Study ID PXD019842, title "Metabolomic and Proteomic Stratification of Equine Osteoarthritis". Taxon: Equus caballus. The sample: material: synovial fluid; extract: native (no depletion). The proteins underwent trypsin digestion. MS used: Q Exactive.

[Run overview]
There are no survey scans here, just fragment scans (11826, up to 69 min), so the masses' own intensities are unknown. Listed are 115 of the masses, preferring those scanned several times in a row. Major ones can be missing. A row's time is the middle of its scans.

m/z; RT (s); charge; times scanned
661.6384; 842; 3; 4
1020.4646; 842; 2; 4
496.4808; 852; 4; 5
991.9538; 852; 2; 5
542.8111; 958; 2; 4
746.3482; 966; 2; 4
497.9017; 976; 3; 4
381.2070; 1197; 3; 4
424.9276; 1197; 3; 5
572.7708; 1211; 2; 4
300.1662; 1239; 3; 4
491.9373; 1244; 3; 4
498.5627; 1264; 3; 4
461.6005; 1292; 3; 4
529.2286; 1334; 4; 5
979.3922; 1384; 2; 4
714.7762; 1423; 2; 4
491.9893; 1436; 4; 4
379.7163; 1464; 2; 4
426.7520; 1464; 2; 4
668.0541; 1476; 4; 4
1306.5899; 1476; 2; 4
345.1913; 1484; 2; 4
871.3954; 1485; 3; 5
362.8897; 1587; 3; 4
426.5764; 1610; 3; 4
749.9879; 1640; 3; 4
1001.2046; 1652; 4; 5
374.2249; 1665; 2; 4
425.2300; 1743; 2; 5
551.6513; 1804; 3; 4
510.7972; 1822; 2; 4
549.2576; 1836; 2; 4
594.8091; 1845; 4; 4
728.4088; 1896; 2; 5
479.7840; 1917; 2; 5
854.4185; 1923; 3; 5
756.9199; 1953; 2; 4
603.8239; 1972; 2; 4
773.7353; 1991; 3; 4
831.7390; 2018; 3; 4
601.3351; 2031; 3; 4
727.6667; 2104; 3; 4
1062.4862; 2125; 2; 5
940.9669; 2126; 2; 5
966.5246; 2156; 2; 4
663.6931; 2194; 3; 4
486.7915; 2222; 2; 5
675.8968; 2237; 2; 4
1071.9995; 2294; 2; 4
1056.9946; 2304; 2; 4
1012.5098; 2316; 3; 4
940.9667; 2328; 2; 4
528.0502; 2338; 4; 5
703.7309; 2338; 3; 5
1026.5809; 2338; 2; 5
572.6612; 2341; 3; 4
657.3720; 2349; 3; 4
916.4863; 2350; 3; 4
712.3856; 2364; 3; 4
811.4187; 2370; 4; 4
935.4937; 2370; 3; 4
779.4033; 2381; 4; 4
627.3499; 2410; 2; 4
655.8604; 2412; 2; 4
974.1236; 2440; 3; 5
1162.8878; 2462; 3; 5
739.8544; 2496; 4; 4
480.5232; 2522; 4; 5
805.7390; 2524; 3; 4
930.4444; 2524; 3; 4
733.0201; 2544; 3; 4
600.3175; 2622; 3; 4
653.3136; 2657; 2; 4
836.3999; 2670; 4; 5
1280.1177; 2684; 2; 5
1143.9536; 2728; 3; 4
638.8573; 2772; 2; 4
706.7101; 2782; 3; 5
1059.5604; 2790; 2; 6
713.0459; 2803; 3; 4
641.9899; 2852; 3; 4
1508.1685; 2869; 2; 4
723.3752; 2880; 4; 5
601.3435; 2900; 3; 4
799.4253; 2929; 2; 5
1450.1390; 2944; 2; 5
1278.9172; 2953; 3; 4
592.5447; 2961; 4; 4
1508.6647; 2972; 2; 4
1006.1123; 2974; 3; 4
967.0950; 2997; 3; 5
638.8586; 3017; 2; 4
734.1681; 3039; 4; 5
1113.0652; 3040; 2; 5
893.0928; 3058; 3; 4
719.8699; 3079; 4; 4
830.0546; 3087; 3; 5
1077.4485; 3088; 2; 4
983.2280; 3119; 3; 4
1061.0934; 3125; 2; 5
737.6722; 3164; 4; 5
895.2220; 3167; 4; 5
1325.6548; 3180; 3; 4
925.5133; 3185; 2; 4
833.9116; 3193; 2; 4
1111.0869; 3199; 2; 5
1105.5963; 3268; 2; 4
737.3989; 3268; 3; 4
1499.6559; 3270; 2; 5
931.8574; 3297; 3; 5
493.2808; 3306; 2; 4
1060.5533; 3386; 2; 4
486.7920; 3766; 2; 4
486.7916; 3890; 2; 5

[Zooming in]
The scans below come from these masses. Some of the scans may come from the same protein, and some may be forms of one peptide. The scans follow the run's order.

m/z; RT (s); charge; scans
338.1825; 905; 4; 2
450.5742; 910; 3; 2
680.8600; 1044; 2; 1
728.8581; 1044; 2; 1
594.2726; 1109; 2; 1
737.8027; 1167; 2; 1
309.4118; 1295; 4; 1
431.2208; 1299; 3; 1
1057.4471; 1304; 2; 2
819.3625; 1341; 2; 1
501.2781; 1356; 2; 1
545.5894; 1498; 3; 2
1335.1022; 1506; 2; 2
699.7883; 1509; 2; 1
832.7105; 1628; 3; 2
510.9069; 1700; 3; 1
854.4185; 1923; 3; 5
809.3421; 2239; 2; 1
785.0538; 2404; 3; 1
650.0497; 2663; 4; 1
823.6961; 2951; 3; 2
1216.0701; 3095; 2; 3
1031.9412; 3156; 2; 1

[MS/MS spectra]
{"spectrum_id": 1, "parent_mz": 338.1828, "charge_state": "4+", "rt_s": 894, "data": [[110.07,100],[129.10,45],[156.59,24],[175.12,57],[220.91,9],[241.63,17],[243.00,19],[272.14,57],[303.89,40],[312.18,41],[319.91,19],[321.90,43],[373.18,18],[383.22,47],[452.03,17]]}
Peak assignments: [(110.07, "immonium H"), (175.12, "y1"), (272.14, "b2"), (383.22, "y3"), (312.18, "y2"), (156.59, "y2(2+)"), (373.18, "b3")]
Interpretation: RDTHKSEIAHR
Posterior probability: 99%

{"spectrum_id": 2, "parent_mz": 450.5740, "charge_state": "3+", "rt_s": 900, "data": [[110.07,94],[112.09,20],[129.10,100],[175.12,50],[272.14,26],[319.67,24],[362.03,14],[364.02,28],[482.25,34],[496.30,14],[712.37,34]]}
Peak assignments: [(110.07, "immonium H"), (175.12, "y1"), (712.37, "y6"), (272.14, "b2"), (319.67, "b5(2+)"), (112.09, "immonium R-NH3"), (496.30, "y4")]
Interpretation: RDTHKSEIAHR
Posterior probability: 90%

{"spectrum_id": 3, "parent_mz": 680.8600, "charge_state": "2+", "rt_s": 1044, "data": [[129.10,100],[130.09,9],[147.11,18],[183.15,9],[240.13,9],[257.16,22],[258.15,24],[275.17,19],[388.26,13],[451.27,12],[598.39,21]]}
Peak assignments: [(129.10, "y1-H2O"), (258.15, "y2-NH3"), (257.16, "y2-H2O"), (598.39, "y5"), (275.17, "y2"), (147.11, "y1"), (388.26, "y3"), (130.09, "y1-NH3")]
Interpretation: KAC[Carbamidomethyl]C[Carbamidomethyl]DKPLLQK
Posterior probability: 90%

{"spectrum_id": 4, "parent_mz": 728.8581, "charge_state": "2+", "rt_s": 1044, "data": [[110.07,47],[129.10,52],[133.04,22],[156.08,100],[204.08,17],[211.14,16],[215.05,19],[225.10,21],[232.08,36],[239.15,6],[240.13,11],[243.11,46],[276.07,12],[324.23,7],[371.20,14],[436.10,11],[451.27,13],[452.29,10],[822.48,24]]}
Peak assignments: [(156.08, "y1"), (110.07, "immonium H"), (243.11, "y2"), (232.08, "b2"), (822.48, "y7"), (133.04, "immonium C(cam)"), (225.10, "y2-H2O"), (204.08, "a2"), (211.14, "int(PL)"), (371.20, "y3"), (276.07, "int(C[Carbamidomethyl]D)"), (436.10, "int(C[Carbamidomethyl]C[Carbamidomethyl]D)"), (452.29, "int(PLLQ)"), (324.23, "int(PLL)")]
Interpretation: AC[Carbamidomethyl]C[Carbamidomethyl]DKPLLQKSH
Posterior probability: 90%

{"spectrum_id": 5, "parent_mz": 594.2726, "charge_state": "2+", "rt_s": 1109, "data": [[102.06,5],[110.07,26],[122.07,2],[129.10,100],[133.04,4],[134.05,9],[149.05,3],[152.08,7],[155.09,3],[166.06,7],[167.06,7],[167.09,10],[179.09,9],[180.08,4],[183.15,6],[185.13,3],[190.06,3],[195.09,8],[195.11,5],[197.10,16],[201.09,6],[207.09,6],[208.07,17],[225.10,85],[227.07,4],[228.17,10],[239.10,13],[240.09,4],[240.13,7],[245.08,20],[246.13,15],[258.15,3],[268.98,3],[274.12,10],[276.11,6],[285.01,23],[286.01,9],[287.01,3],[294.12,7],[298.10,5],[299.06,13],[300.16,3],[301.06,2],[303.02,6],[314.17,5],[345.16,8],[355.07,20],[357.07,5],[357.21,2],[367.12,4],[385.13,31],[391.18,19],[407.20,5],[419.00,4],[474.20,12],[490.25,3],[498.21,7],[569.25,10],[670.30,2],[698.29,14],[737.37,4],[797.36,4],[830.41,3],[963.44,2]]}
Peak assignments: [(225.10, "b2"), (385.13, "b3"), (110.07, "immonium H"), (245.08, "y2-H2O"), (391.18, "y3"), (197.10, "a2"), (698.29, "b6"), (474.20, "int(C[Carbamidomethyl]IAE)"), (569.25, "b5"), (134.05, "y1"), (345.16, "int(C[Carbamidomethyl]IA)"), (498.21, "b4"), (207.09, "b2-H2O"), (314.17, "int(IAE)"), (102.06, "immonium E"), (797.36, "b7"), (133.04, "immonium C(cam)"), (367.12, "b3-H2O"), (490.25, "y4"), (300.16, "int(AEV)"), (357.21, "int(EVK)"), (963.44, "y8"), (670.30, "a6")]
Interpretation: SHC[Carbamidomethyl]IAEVKED
Posterior probability: 99%

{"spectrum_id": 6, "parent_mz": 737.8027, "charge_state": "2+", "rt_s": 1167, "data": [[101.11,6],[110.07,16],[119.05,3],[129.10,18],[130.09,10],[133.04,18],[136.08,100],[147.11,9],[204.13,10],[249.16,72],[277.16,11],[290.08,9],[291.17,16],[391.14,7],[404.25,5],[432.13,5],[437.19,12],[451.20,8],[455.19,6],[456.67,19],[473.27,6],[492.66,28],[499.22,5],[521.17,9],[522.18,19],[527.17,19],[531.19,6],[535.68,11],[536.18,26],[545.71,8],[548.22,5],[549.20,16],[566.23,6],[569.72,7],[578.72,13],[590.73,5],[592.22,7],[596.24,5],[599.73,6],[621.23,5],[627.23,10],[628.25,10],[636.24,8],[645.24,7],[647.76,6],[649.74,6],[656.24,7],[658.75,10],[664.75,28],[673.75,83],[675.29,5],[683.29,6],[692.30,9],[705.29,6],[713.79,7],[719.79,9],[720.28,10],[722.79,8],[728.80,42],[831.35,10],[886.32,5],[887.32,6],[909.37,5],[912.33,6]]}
Peak assignments: [(136.08, "immonium Y"), (249.16, "a2"), (728.80, "p-H2O(2+)"), (492.66, "b7(2+)"), (664.75, "b11(2+)"), (536.18, "b8(2+)"), (527.17, "b8-H2O(2+)"), (133.04, "immonium C(cam)"), (129.10, "y1-H2O"), (291.17, "y3"), (110.07, "immonium H"), (437.19, "b3"), (277.16, "b2"), (204.13, "y2"), (831.35, "b6"), (627.23, "y6-NH3"), (130.09, "y1-NH3"), (290.08, "int(C[Carbamidomethyl]E)"), (147.11, "y1"), (636.24, "b10(2+)"), (656.24, "b11-NH3(2+)"), (599.73, "y10(2+)"), (455.19, "y8(2+)"), (566.23, "b4"), (473.27, "y5-H2O"), (101.11, "immonium K"), (404.25, "y4"), (909.37, "y8"), (590.73, "y10-H2O(2+)"), (548.22, "b4-H2O")]
Interpretation: YIC[Carbamidomethyl]EHQDSISGK, carrying a calcium ion in place of two protons (+37.947 Da) at an undetermined site
Posterior probability: 90%

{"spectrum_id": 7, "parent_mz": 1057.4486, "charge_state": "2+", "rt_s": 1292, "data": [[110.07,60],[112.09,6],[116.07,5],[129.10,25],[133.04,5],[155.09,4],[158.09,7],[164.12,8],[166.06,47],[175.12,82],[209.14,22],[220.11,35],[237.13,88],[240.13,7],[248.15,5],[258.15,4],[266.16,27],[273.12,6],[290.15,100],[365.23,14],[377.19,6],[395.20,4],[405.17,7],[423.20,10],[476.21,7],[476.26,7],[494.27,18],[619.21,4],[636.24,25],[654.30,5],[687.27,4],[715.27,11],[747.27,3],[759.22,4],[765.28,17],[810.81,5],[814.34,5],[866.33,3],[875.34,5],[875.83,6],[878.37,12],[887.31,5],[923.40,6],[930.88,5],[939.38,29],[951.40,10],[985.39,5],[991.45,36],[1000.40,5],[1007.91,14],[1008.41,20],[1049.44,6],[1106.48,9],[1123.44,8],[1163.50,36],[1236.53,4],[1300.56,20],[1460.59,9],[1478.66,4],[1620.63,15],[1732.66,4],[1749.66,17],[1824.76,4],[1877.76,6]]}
Peak assignments: [(290.15, "y2"), (237.13, "b2"), (175.12, "y1"), (110.07, "immonium H"), (991.45, "y8"), (1163.50, "y10"), (939.38, "y15(2+)"), (266.16, "int(HK)"), (636.24, "y5"), (209.14, "a2"), (1300.56, "y11"), (1008.41, "b8"), (494.27, "b4"), (765.28, "y6"), (1749.66, "y14"), (1620.63, "y13"), (365.23, "b3"), (1007.91, "y16(2+)"), (878.37, "y7"), (951.40, "b7"), (423.20, "int(HGDL)"), (1460.59, "y12"), (1106.48, "y9"), (1123.44, "b9"), (405.17, "y3"), (476.21, "y4"), (158.09, "y1-NH3"), (476.26, "b4-H2O"), (240.13, "int(KE-H2O)"), (875.83, "y14(2+)+i"), (1877.76, "y15"), (112.09, "immonium R-NH3"), (923.40, "a7"), (377.19, "int(HKE-H2O)"), (273.12, "y2-NH3"), (810.81, "y13(2+)"), (930.88, "y15-NH3(2+)"), (654.30, "b5"), (133.04, "immonium C(cam)"), (814.34, "b6"), (875.34, "y14(2+)"), (395.20, "int(HKE)"), (1236.53, "b10"), (1824.76, "b15"), (1478.66, "b12"), (258.15, "int(KE)"), (619.21, "y5-NH3"), (866.33, "y14-H2O(2+)"), (747.27, "y6-H2O")]
Interpretation: VHKEC[Carbamidomethyl]C[Carbamidomethyl]HGDLLEC[Carbamidomethyl]ADDR
Posterior probability: 99%

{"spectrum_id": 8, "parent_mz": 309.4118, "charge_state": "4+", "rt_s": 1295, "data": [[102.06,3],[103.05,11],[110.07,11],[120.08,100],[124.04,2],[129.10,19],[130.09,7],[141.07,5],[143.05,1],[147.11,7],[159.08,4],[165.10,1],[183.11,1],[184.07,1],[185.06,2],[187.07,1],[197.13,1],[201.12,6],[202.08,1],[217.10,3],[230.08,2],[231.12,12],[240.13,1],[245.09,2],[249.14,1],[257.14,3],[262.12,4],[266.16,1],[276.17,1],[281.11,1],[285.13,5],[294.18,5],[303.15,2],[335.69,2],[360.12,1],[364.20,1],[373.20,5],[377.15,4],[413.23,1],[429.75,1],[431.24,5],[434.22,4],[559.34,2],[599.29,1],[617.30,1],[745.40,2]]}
Peak assignments: [(120.08, "immonium F"), (129.10, "y1-H2O"), (110.07, "immonium H"), (130.09, "y1-NH3"), (147.11, "y1"), (373.20, "y6(2+)"), (294.18, "y2"), (285.13, "int(HF)"), (431.24, "y3"), (159.08, "int(GE-CO)"), (262.12, "b2"), (377.15, "b3"), (257.14, "int(HF-CO)"), (102.06, "immonium E"), (230.08, "int(ND)"), (559.34, "y4"), (245.09, "b2-NH3"), (335.69, "y5-H2O(2+)"), (745.40, "y6"), (187.07, "int(GE)"), (276.17, "y2-H2O"), (413.23, "y3-H2O"), (364.20, "y6-H2O(2+)"), (266.16, "int(KH)"), (202.08, "int(ND-CO)"), (360.12, "b3-NH3"), (249.14, "y6(3+)"), (429.75, "y7(2+)")]
Interpretation: FNDLGEKHFK
Posterior probability: 99%

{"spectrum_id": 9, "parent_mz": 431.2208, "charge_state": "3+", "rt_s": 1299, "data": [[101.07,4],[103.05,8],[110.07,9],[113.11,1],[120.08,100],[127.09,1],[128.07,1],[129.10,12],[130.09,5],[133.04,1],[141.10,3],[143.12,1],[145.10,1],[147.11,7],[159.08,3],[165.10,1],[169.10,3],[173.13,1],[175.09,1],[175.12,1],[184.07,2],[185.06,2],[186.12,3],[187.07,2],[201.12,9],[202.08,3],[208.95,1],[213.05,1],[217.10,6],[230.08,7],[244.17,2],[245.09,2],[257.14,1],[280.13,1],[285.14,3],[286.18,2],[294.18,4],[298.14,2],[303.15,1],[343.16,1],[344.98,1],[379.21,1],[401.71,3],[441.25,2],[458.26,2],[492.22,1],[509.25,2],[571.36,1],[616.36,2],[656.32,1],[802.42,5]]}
Relative to scan 8, this peptide measures about 57.02 Da heavier. Shared peaks include that scan's y1 and y2. Moved by the same mass, divided by the ion's charge: that scan's y4 to 616.36, y6 to 802.42, y6(2+) to 401.71, y7(2+) to 458.26.
Peak assignments: [(120.08, "immonium F"), (129.10, "y1-H2O"), (110.07, "immonium H"), (147.11, "y1"), (230.08, "int(ND)"), (130.09, "y1-NH3"), (802.42, "y6"), (294.18, "y2"), (202.08, "int(ND-CO)"), (401.71, "y6(2+)"), (159.08, "int(GE-CO)"), (187.07, "int(GE)"), (458.26, "y7(2+)"), (245.09, "b2-NH3"), (616.36, "y4"), (509.25, "int(GEKH[Carbamidomethyl])"), (343.16, "int(NDL)")]
Interpretation: FNDLGEKH[Carbamidomethyl]FK
Posterior probability: 50%
Alternatives: FNDLGEK[Carbamidomethyl]HFK (20%)
Localization is not certain.

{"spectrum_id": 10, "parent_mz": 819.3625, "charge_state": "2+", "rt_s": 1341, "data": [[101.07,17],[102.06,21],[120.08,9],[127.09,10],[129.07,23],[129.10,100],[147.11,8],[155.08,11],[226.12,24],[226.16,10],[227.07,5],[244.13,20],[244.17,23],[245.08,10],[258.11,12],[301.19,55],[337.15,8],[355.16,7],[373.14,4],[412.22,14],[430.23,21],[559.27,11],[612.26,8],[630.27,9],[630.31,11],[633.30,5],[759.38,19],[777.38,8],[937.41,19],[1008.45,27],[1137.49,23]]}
Peak assignments: [(129.10, "y1-H2O"), (301.19, "y3"), (1008.45, "y9"), (1137.49, "y10"), (129.07, "b2"), (244.17, "y2"), (430.23, "y4"), (102.06, "immonium E"), (244.13, "int(DK)"), (937.41, "y8"), (101.07, "a2"), (412.22, "y4-H2O"), (258.11, "b3"), (155.08, "int(GP)"), (630.31, "y6"), (559.27, "y5"), (226.16, "y2-H2O"), (245.08, "int(ED)"), (127.09, "int(GP-CO)"), (120.08, "immonium F"), (630.27, "b6"), (147.11, "y1"), (612.26, "b6-H2O"), (777.38, "y7"), (633.30, "y11(2+)"), (227.07, "int(ED-H2O)"), (373.14, "b4")]
Interpretation: GAEDKEAC[Carbamidomethyl]FAEEGPK
Posterior probability: 99%

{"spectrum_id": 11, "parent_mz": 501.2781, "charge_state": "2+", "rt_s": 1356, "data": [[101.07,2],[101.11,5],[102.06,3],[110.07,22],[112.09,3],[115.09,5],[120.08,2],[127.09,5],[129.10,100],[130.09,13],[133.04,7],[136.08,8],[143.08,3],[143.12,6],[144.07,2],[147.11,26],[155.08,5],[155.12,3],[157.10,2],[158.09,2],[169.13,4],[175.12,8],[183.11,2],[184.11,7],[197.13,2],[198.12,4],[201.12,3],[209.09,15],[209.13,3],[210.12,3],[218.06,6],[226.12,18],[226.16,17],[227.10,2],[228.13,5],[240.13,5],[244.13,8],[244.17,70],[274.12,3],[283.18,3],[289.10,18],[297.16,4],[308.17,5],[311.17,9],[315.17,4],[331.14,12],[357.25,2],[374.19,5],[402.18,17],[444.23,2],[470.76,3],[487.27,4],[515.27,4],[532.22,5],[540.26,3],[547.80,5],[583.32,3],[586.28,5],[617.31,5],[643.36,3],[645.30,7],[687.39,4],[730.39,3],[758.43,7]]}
Peak assignments: [(129.10, "y1-H2O"), (244.17, "y2"), (147.11, "y1"), (289.10, "int(AGC[Carbamidomethyl])"), (226.12, "b2-H2O"), (226.16, "y2-H2O"), (402.18, "int(AGC[Carbamidomethyl]L)"), (130.09, "y1-NH3"), (331.14, "int(GC[Carbamidomethyl]L)"), (244.13, "b2"), (645.30, "b6"), (133.04, "immonium C(cam)"), (532.22, "b5"), (617.31, "a6"), (101.11, "immonium K"), (297.16, "b3-H2O"), (315.17, "b3"), (687.39, "y6"), (227.10, "b2-NH3"), (357.25, "y3"), (444.23, "int(GC[Carbamidomethyl]LI)")]
Interpretation: DKAGC[Carbamidomethyl]LIPK
Posterior probability: 99%

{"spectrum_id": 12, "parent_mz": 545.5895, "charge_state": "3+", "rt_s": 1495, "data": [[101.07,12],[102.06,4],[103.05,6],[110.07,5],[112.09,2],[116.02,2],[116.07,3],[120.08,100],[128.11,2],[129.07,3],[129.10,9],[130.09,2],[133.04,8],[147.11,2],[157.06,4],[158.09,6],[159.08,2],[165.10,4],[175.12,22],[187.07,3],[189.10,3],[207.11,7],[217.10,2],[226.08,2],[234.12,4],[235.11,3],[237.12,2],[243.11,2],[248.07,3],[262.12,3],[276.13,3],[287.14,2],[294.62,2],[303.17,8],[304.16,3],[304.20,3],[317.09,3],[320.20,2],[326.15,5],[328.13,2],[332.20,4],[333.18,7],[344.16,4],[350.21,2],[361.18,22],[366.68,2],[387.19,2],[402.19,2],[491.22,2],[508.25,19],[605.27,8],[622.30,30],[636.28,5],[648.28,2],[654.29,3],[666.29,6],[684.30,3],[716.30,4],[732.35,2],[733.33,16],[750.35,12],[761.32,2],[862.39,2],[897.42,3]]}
Peak assignments: [(120.08, "immonium F"), (622.30, "y5"), (361.18, "y3"), (175.12, "y1"), (508.25, "y4"), (733.33, "y6-NH3"), (101.07, "immonium Q"), (750.35, "y6"), (605.27, "y5-NH3"), (133.04, "immonium C(cam)"), (207.11, "int(SF-CO)"), (158.09, "y1-NH3"), (102.06, "immonium E"), (344.16, "y3-NH3"), (234.12, "int(NF-CO)"), (235.11, "int(SF)"), (276.13, "int(FQ)"), (304.16, "y2"), (187.07, "int(GE)"), (897.42, "y7"), (262.12, "int(NF)"), (248.07, "int(C[Carbamidomethyl]S)"), (366.68, "y6-H2O(2+)"), (112.09, "immonium R-NH3"), (491.22, "y4-NH3"), (217.10, "int(SF-H2O)"), (732.35, "y6-H2O"), (243.11, "int(QN)"), (287.14, "y2-NH3"), (159.08, "int(GE-CO)")]
Interpretation: LK[Hex]C[Carbamidomethyl]SSFQNFGER
Posterior probability: 90%

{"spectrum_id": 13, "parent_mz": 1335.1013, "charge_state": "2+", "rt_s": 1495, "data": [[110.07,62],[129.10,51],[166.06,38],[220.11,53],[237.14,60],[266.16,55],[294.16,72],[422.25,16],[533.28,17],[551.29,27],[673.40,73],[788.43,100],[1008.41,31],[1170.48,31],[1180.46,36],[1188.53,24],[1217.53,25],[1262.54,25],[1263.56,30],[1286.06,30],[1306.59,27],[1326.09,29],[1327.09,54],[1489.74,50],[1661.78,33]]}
Peak assignments: [(788.43, "y7"), (673.40, "y6"), (294.16, "b2"), (110.07, "immonium H"), (266.16, "a2"), (129.10, "y1-H2O"), (1489.74, "y13"), (1180.46, "b9"), (1661.78, "y15"), (1008.41, "b7"), (1263.56, "y11"), (1326.09, "p-H2O(2+)"), (551.29, "b4"), (1217.53, "b20-H2O(2+)"), (1188.53, "y20(2+)"), (533.28, "b4-H2O"), (422.25, "b3")]
Interpretation: VH[Carbamidomethyl]KEC[Carbamidomethyl]C[Carbamidomethyl]HGDLLEC[Carbamidomethyl]ADDRADLAK
Posterior probability: 20%
Alternatives: [Carbamidomethyl]-VHKEC[Carbamidomethyl]C[Carbamidomethyl]HGDLLEC[Carbamidomethyl]ADDRADLAK (15%)
Localization is not certain.

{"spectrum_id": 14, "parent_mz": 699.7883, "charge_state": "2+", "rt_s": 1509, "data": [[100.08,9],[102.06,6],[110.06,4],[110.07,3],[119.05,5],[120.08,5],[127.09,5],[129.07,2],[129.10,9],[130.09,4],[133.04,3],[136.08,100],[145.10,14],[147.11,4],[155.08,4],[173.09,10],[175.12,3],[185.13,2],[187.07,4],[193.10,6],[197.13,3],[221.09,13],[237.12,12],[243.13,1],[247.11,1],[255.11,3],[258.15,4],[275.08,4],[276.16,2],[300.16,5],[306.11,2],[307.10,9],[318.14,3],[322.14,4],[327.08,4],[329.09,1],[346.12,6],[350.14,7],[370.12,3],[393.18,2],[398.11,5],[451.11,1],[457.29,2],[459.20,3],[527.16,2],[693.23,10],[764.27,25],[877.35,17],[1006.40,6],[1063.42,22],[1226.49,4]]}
Peak assignments: [(136.08, "immonium Y"), (764.27, "y6"), (1063.42, "y9"), (877.35, "y7"), (145.10, "a2"), (221.09, "int(YG)"), (693.23, "y5"), (173.09, "b2"), (129.10, "y1-H2O"), (350.14, "int(YGE)"), (1006.40, "y8"), (102.06, "immonium E"), (193.10, "int(YG-CO)"), (300.16, "int(GEL)"), (322.14, "int(TYG)"), (187.07, "int(GE)"), (155.08, "b2-H2O"), (1226.49, "y10"), (130.09, "y1-NH3"), (147.11, "y1"), (258.15, "y2-H2O"), (318.14, "b3-H2O"), (133.04, "immonium C(cam)"), (185.13, "int(LA)"), (276.16, "y2"), (393.18, "b4"), (243.13, "int(EL)"), (329.09, "int(AD[Dehydrated]C[Carbamidomethyl])")]
Interpretation: ATYGELAD[Dehydrated]C[Carbamidomethyl]C[Carbamidomethyl]EK
Posterior probability: 85%

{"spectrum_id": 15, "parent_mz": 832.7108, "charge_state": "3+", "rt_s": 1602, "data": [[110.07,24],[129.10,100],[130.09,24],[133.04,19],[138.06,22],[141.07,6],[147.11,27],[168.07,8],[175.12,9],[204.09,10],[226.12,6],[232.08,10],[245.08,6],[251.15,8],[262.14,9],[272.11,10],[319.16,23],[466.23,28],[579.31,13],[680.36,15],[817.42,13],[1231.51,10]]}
Peak assignments: [(129.10, "y1-H2O"), (466.23, "y4"), (147.11, "y1"), (110.07, "immonium H"), (130.09, "y1-NH3"), (319.16, "y3"), (133.04, "immonium C(cam)"), (680.36, "y6"), (579.31, "y5"), (817.42, "y7"), (232.08, "int(C[Carbamidomethyl]A)"), (272.11, "b2-NH3"), (262.14, "y2"), (251.15, "int(LH)"), (245.08, "int(DE)")]
Interpretation: KC[Carbamidomethyl]AADESAENC[Carbamidomethyl]DKSLHTLFGDK
Posterior probability: 90%

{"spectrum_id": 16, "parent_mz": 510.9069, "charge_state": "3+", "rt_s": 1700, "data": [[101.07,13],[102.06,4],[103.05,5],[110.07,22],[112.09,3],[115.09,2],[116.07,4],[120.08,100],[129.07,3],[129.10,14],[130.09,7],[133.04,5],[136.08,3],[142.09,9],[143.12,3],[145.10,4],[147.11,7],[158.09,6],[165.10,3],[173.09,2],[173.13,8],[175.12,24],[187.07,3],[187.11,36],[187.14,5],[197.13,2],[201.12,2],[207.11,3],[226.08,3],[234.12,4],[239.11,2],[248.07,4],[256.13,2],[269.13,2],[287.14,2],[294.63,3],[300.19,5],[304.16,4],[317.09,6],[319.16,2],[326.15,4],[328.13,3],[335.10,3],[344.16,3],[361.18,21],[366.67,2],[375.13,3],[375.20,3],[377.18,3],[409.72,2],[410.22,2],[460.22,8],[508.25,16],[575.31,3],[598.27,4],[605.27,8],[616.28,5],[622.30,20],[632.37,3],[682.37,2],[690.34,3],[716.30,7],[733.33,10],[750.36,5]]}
Compared with scan 12, this peptide measures about 104.05 Da lighter. Shared peaks include scan 12's y1, y2, y3, y4, y5 and y6.
Peak assignments: [(120.08, "immonium F"), (175.12, "y1"), (361.18, "y3"), (622.30, "y5"), (508.25, "y4"), (101.07, "immonium Q"), (733.33, "y6-NH3"), (142.09, "b2-NH3(2+)"), (605.27, "y5-NH3"), (460.22, "b3"), (317.09, "int(C[Carbamidomethyl]SS-H2O)"), (158.09, "y1-NH3"), (750.36, "y6"), (300.19, "b2"), (133.04, "immonium C(cam)"), (616.28, "b5-H2O"), (304.16, "y2"), (248.07, "int(C[Carbamidomethyl]S)"), (102.06, "immonium E"), (112.09, "immonium R-NH3"), (335.10, "int(C[Carbamidomethyl]SS)"), (344.16, "y3-NH3"), (187.07, "int(GE)"), (366.67, "y6-H2O(2+)"), (287.14, "y2-NH3")]
Interpretation: LK[Carboxymethyl]C[Carbamidomethyl]SSFQNFGER
Posterior probability: 70%

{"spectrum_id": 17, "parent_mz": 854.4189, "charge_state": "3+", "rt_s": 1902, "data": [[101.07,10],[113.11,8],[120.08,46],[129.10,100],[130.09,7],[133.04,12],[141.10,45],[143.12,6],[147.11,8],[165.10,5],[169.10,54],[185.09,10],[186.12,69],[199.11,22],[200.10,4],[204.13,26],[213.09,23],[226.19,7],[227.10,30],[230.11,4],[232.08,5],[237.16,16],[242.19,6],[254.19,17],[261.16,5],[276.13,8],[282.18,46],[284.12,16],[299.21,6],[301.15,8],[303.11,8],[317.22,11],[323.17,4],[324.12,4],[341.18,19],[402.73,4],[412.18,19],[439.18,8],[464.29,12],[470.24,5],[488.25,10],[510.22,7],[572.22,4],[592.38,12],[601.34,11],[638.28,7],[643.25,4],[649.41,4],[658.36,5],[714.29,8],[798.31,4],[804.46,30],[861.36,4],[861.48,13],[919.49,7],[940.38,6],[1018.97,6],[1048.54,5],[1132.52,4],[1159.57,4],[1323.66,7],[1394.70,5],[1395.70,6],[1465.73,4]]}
Peak assignments: [(129.10, "y1-H2O"), (186.12, "y2-H2O"), (282.18, "b2-NH3"), (120.08, "immonium F"), (141.10, "b2-H2O(2+)"), (804.46, "y7"), (204.13, "y2"), (341.18, "int(PDK)"), (412.18, "int(PDAQ)"), (284.12, "int(PDA)"), (592.38, "y5"), (464.29, "y4"), (133.04, "immonium C(cam)"), (317.22, "y3"), (601.34, "int(PDKFL)"), (101.07, "immonium Q"), (488.25, "int(PDKF)"), (439.18, "int(PEPD)"), (303.11, "int(C[Carbamidomethyl]AA)"), (147.11, "y1"), (638.28, "int(PEPDAQ)"), (1323.66, "y11"), (510.22, "int(PEPDA)"), (130.09, "y1-NH3"), (919.49, "y8"), (1018.97, "y18(2+)"), (299.21, "b2"), (143.12, "a1"), (1395.70, "y12+i"), (658.36, "int(PDKFLG)"), (1048.54, "y9"), (1394.70, "y12"), (572.22, "int(PDAQC[Carbamidomethyl])"), (643.25, "int(PDAQC[Carbamidomethyl]A)"), (1465.73, "y13"), (402.73, "y7(2+)"), (1159.57, "y10-NH3")]
Interpretation: [Carbamidomethyl]-LKPEPDAQC[Carbamidomethyl]AAFQEDPDKFLGK
Posterior probability: 55%
Alternatives: LK[Carbamidomethyl]PEPDAQC[Carbamidomethyl]AAFQEDPDKFLGK (15%); LKPE[Carbamidomethyl]PDAQC[Carbamidomethyl]AAFQEDPDKFLGK (5%)
Localization is not certain.

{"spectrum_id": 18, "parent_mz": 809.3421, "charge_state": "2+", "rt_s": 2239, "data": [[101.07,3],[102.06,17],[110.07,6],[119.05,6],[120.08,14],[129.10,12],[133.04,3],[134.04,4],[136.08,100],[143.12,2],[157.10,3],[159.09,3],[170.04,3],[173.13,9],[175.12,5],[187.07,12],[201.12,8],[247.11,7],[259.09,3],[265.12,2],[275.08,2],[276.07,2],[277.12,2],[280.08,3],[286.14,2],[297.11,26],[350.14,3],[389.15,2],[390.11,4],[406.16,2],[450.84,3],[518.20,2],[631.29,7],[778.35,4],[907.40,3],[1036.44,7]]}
Peak assignments: [(136.08, "immonium Y"), (297.11, "y2"), (102.06, "immonium E"), (120.08, "immonium F"), (129.10, "int(VG-CO)"), (187.07, "int(GE)"), (1036.44, "b8"), (631.29, "b5"), (778.35, "b6"), (134.04, "y1"), (390.11, "int(NC[Carbamidomethyl]D)"), (259.09, "int(EE)"), (350.14, "int(GEY)"), (157.10, "int(VG)"), (907.40, "b7"), (133.04, "immonium C(cam)"), (286.14, "int(EVG)"), (389.15, "int(C[Carbamidomethyl]DL)"), (406.16, "int(FEE)"), (275.08, "int(NC[Carbamidomethyl])"), (518.20, "b4"), (277.12, "int(FE)"), (276.07, "int(C[Carbamidomethyl]D)")]
Interpretation: KNC[Carbamidomethyl]DLFEEVGEYD
Posterior probability: 99%

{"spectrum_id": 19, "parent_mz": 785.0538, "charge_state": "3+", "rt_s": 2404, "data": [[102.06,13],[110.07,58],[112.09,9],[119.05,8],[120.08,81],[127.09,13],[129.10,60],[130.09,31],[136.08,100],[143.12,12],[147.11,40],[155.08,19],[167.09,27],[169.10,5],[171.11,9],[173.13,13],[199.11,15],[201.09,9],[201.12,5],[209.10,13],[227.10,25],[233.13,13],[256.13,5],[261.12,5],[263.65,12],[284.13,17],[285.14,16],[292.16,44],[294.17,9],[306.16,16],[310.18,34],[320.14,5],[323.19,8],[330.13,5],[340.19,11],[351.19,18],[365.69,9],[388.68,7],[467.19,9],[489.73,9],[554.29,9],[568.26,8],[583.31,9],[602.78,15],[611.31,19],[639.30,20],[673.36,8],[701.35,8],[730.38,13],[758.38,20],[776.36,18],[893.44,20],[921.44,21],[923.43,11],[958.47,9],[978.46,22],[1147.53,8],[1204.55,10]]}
Peak assignments: [(136.08, "immonium Y"), (120.08, "immonium F"), (129.10, "y1-H2O"), (110.07, "immonium H"), (147.11, "y1"), (310.18, "y2"), (130.09, "y1-NH3"), (167.09, "b2-H2O(2+)"), (227.10, "int(PE)"), (978.46, "b7"), (921.44, "b6"), (893.44, "b14(2+)"), (639.30, "y5"), (758.38, "b5"), (611.31, "b4"), (155.08, "int(GP)"), (351.19, "b2"), (776.36, "y6"), (284.13, "int(GPE)"), (306.16, "b4(2+)"), (285.14, "int(FH)"), (199.11, "int(PE-CO)"), (602.78, "b9(2+)"), (730.38, "a5"), (102.06, "immonium E"), (233.13, "int(PY-CO)"), (127.09, "int(GP-CO)"), (209.10, "int(HA)"), (340.19, "int(PEL)"), (923.43, "y7"), (1204.55, "b9"), (201.09, "int(AE)"), (489.73, "b7(2+)"), (583.31, "a4"), (467.19, "int(HAEE)"), (112.09, "immonium R-NH3"), (568.26, "y4"), (323.19, "a2"), (388.68, "y6(2+)"), (330.13, "int(AEE)"), (261.12, "int(PY)")]
Interpretation: [Carbamidomethyl]-RHPYFYGPELLFHAEEYK
Posterior probability: 50%
Alternatives: RH[Carbamidomethyl]PYFYGPELLFHAEEYK (25%)
Localization is not certain.

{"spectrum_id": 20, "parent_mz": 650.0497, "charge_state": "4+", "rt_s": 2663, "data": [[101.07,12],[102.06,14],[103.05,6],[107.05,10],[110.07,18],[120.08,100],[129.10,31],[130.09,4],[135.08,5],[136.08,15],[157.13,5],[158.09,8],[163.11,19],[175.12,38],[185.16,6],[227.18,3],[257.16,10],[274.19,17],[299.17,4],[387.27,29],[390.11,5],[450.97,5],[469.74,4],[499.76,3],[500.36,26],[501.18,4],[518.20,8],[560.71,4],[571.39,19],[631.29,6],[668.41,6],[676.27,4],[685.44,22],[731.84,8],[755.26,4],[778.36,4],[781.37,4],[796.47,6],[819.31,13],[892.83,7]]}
Compared with scan 18, the neutral mass is about 979.50 Da heavier. Recurring here: that scan's b4, b5 and b6.
Peak assignments: [(120.08, "immonium F"), (175.12, "y1"), (387.27, "y3"), (500.36, "y4"), (685.44, "y6"), (571.39, "y5"), (274.19, "y2"), (136.08, "immonium Y"), (102.06, "immonium E"), (819.31, "b13(2+)"), (101.07, "immonium Q"), (257.16, "y2-NH3"), (518.20, "b4"), (731.84, "y12(2+)"), (158.09, "y1-NH3"), (796.47, "y7-NH3"), (631.29, "b5"), (668.41, "y6-NH3"), (390.11, "int(NC[Carbamidomethyl]D)"), (781.37, "y13(2+)"), (501.18, "b4-NH3"), (778.36, "b6"), (299.17, "int(NAL)"), (227.18, "int(LI)")]
Interpretation: KNC[Carbamidomethyl]DLFEEVGEYDFQNALIVR and a calcium ion in place of two protons (+37.947 Da), position not fixed by the fragments
Posterior probability: 90%

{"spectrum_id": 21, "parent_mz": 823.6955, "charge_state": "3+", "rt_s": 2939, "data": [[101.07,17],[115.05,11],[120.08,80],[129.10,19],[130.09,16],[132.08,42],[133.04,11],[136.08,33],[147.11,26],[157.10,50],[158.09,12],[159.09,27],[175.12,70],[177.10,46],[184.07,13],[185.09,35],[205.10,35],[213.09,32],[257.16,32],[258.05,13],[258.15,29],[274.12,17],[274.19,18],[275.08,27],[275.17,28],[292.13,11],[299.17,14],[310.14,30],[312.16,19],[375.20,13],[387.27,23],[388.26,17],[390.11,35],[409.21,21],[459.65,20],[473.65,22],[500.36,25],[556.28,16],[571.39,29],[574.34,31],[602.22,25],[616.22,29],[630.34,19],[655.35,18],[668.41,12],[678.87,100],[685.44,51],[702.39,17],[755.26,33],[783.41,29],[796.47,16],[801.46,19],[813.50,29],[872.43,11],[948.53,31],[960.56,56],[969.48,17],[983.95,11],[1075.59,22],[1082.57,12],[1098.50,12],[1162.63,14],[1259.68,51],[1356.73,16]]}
Relative to scan 20, this peptide measures about 128.11 Da lighter. Shared peaks include scan 20's y1, y2, y3, y4, y5 and y6.
Peak assignments: [(120.08, "immonium F"), (175.12, "y1"), (960.56, "y8"), (685.44, "y6"), (390.11, "b3"), (136.08, "immonium Y"), (257.16, "y2-NH3"), (813.50, "y7"), (571.39, "y5"), (275.08, "b2"), (500.36, "y4"), (387.27, "y3"), (1075.59, "y9"), (274.19, "y2"), (101.07, "immonium Q"), (796.47, "y7-NH3"), (299.17, "int(NAL)"), (258.05, "b2-NH3"), (158.09, "y1-NH3"), (668.41, "y6-NH3"), (983.95, "y16(2+)"), (133.04, "immonium C(cam)")]
Interpretation: NC[Carbamidomethyl]DLFEEVGEYDFQNALIVR plus a calcium ion in place of two protons (+37.947 Da), site not determined
Posterior probability: 90%

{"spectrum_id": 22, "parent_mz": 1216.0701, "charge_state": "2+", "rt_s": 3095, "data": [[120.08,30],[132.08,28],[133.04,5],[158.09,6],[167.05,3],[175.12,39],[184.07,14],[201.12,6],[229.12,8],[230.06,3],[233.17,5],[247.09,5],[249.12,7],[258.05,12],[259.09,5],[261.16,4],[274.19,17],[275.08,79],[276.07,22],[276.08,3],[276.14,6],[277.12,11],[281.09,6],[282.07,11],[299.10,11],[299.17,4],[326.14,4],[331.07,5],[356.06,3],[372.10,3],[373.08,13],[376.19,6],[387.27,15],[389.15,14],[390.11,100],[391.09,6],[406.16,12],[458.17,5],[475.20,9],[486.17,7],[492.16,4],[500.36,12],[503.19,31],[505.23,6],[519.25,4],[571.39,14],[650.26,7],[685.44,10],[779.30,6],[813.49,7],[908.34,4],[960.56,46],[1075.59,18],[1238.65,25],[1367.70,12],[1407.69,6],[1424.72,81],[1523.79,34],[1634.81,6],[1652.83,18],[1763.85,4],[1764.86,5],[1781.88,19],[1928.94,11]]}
Relative to scan 21, this peptide measures about 37.94 Da lighter. Recurring here: scan 21's y2, y3, y4, y5, y6, y7, y8 and y9.
Peak assignments: [(390.11, "b3"), (1424.72, "y12"), (275.08, "b2"), (960.56, "y8"), (175.12, "y1"), (1523.79, "y13"), (503.19, "b4"), (120.08, "immonium F"), (1238.65, "y10"), (276.07, "int(C[Carbamidomethyl]D)"), (1781.88, "y15"), (1652.83, "y14"), (1075.59, "y9"), (274.19, "y2"), (387.27, "y3"), (389.15, "int(C[Carbamidomethyl]DL)"), (571.39, "y5"), (373.08, "b3-NH3"), (258.05, "b2-NH3"), (406.16, "int(FEE)"), (1367.70, "y11"), (500.36, "y4"), (277.12, "int(FE)"), (1928.94, "y16"), (685.44, "y6"), (475.20, "a4"), (229.12, "int(DL)"), (813.49, "y7"), (650.26, "b5"), (249.12, "int(FE-CO)"), (486.17, "b4-NH3"), (1634.81, "y14-H2O"), (779.30, "b6"), (201.12, "int(DL-CO)"), (1407.69, "y12-NH3"), (505.23, "int(DLFE)"), (276.14, "int(FQ)"), (376.19, "int(DLF)"), (158.09, "y1-NH3"), (1764.86, "y15-NH3"), (133.04, "immonium C(cam)"), (259.09, "int(EE)"), (247.09, "a2"), (233.17, "int(LF-CO)"), (261.16, "int(LF)"), (1763.85, "y15-H2O"), (519.25, "int(LFEE)"), (908.34, "b7"), (299.17, "int(NAL)"), (372.10, "b3-H2O")]
Interpretation: NC[Carbamidomethyl]DLFEEVGEYDFQNALIVR
Posterior probability: 99%

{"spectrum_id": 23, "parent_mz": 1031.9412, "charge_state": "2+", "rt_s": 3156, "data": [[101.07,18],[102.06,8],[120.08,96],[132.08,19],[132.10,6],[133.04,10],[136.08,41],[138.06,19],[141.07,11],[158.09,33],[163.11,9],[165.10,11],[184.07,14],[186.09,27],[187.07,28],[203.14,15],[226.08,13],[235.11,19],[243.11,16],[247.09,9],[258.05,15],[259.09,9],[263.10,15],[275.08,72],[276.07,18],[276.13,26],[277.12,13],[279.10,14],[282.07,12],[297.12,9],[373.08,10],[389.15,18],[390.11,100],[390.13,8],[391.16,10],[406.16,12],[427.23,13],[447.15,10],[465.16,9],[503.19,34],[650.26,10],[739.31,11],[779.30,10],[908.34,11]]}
Compared with scan 22, this peptide measures about 368.26 Da lighter. The peaks in common include scan 22's b2, b3, b4, b5, b6 and b7. Shifted by that mass: scan 22's y4 to 132.10 (y1 here), y5 to 203.14 (y2 here).
Peak assignments: [(390.11, "b3"), (120.08, "immonium F"), (275.08, "b2"), (136.08, "immonium Y"), (503.19, "b4"), (158.09, "int(NA-CO)"), (187.07, "int(GE)"), (186.09, "int(NA)"), (276.13, "int(FQ)"), (235.11, "int(DF-CO)"), (276.07, "int(C[Carbamidomethyl]D)"), (389.15, "int(C[Carbamidomethyl]DL)"), (101.07, "immonium Q"), (243.11, "int(QN)"), (203.14, "y2"), (263.10, "int(DF)"), (258.05, "b2-NH3"), (279.10, "int(YD)"), (277.12, "int(FE)"), (427.23, "y4-H2O"), (406.16, "int(FEE)"), (908.34, "b7"), (133.04, "immonium C(cam)"), (650.26, "b5"), (391.16, "int(DFQ)"), (373.08, "b3-NH3"), (779.30, "b6"), (259.09, "int(EE)"), (465.16, "int(GEYD)"), (247.09, "a2"), (102.06, "immonium E"), (132.10, "y1")]
Interpretation: NC[Carbamidomethyl]DLFEEVGEYDFQNAL
Posterior probability: 99%

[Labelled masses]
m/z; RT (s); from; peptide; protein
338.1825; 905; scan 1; RDTHKSEIAHR; ALB
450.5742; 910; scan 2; RDTHKSEIAHR; ALB
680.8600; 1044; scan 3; KAC[Carbamidomethyl]C[Carbamidomethyl]DKPLLQK; ALB
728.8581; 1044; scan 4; AC[Carbamidomethyl]C[Carbamidomethyl]DKPLLQKSH; ALB
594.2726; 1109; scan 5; SHC[Carbamidomethyl]IAEVKED; ALB
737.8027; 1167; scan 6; YIC[Carbamidomethyl]EHQDSISGK and a calcium ion in place of two protons (+37.947 Da), position not fixed by the fragments; ALB
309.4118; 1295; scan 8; FNDLGEKHFK; ALB
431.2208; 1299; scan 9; FNDLGEKH[Carbamidomethyl]FK (uncertain); ALB, if the peptide is right
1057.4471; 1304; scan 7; VHKEC[Carbamidomethyl]C[Carbamidomethyl]HGDLLEC[Carbamidomethyl]ADDR; ALB
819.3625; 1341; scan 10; GAEDKEAC[Carbamidomethyl]FAEEGPK; a variant or close relative of ALB
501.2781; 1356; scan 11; DKAGC[Carbamidomethyl]LIPK; a variant or close relative of ALB
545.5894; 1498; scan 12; LK[Hex]C[Carbamidomethyl]SSFQNFGER; ALB
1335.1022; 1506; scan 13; VH[Carbamidomethyl]KEC[Carbamidomethyl]C[Carbamidomethyl]HGDLLEC[Carbamidomethyl]ADDRADLAK (only a guess); ALB, if the peptide is right
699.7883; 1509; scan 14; ATYGELAD[Dehydrated]C[Carbamidomethyl]C[Carbamidomethyl]EK; ALB
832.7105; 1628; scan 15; KC[Carbamidomethyl]AADESAENC[Carbamidomethyl]DKSLHTLFGDK; ALB
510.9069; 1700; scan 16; LK[Carboxymethyl]C[Carbamidomethyl]SSFQNFGER (uncertain); ALB, if the peptide is right
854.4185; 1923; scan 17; [Carbamidomethyl]-LKPEPDAQC[Carbamidomethyl]AAFQEDPDKFLGK (uncertain); ALB, if the peptide is right
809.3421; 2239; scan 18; KNC[Carbamidomethyl]DLFEEVGEYD; ALB
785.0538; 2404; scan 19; [Carbamidomethyl]-RHPYFYGPELLFHAEEYK (only a guess); ALB, if the peptide is right
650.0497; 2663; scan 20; KNC[Carbamidomethyl]DLFEEVGEYDFQNALIVR with a calcium ion in place of two protons (+37.947 Da) (unlocalised); ALB
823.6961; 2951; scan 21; NC[Carbamidomethyl]DLFEEVGEYDFQNALIVR, carrying a calcium ion in place of two protons (+37.947 Da) at an undetermined site; ALB
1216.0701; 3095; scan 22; NC[Carbamidomethyl]DLFEEVGEYDFQNALIVR; ALB
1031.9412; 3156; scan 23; NC[Carbamidomethyl]DLFEEVGEYDFQNAL; ALB

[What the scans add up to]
- Scans 1, 2, 3, 4, 5, 6, 7, 8, 10, 11, 12, 14, 15, 18, 20, 21, 22 and 23: 16 peptides of Albumin (ALB, P35747) or of its close relatives. Scans 9, 13, 16, 17 and 19 may belong here too.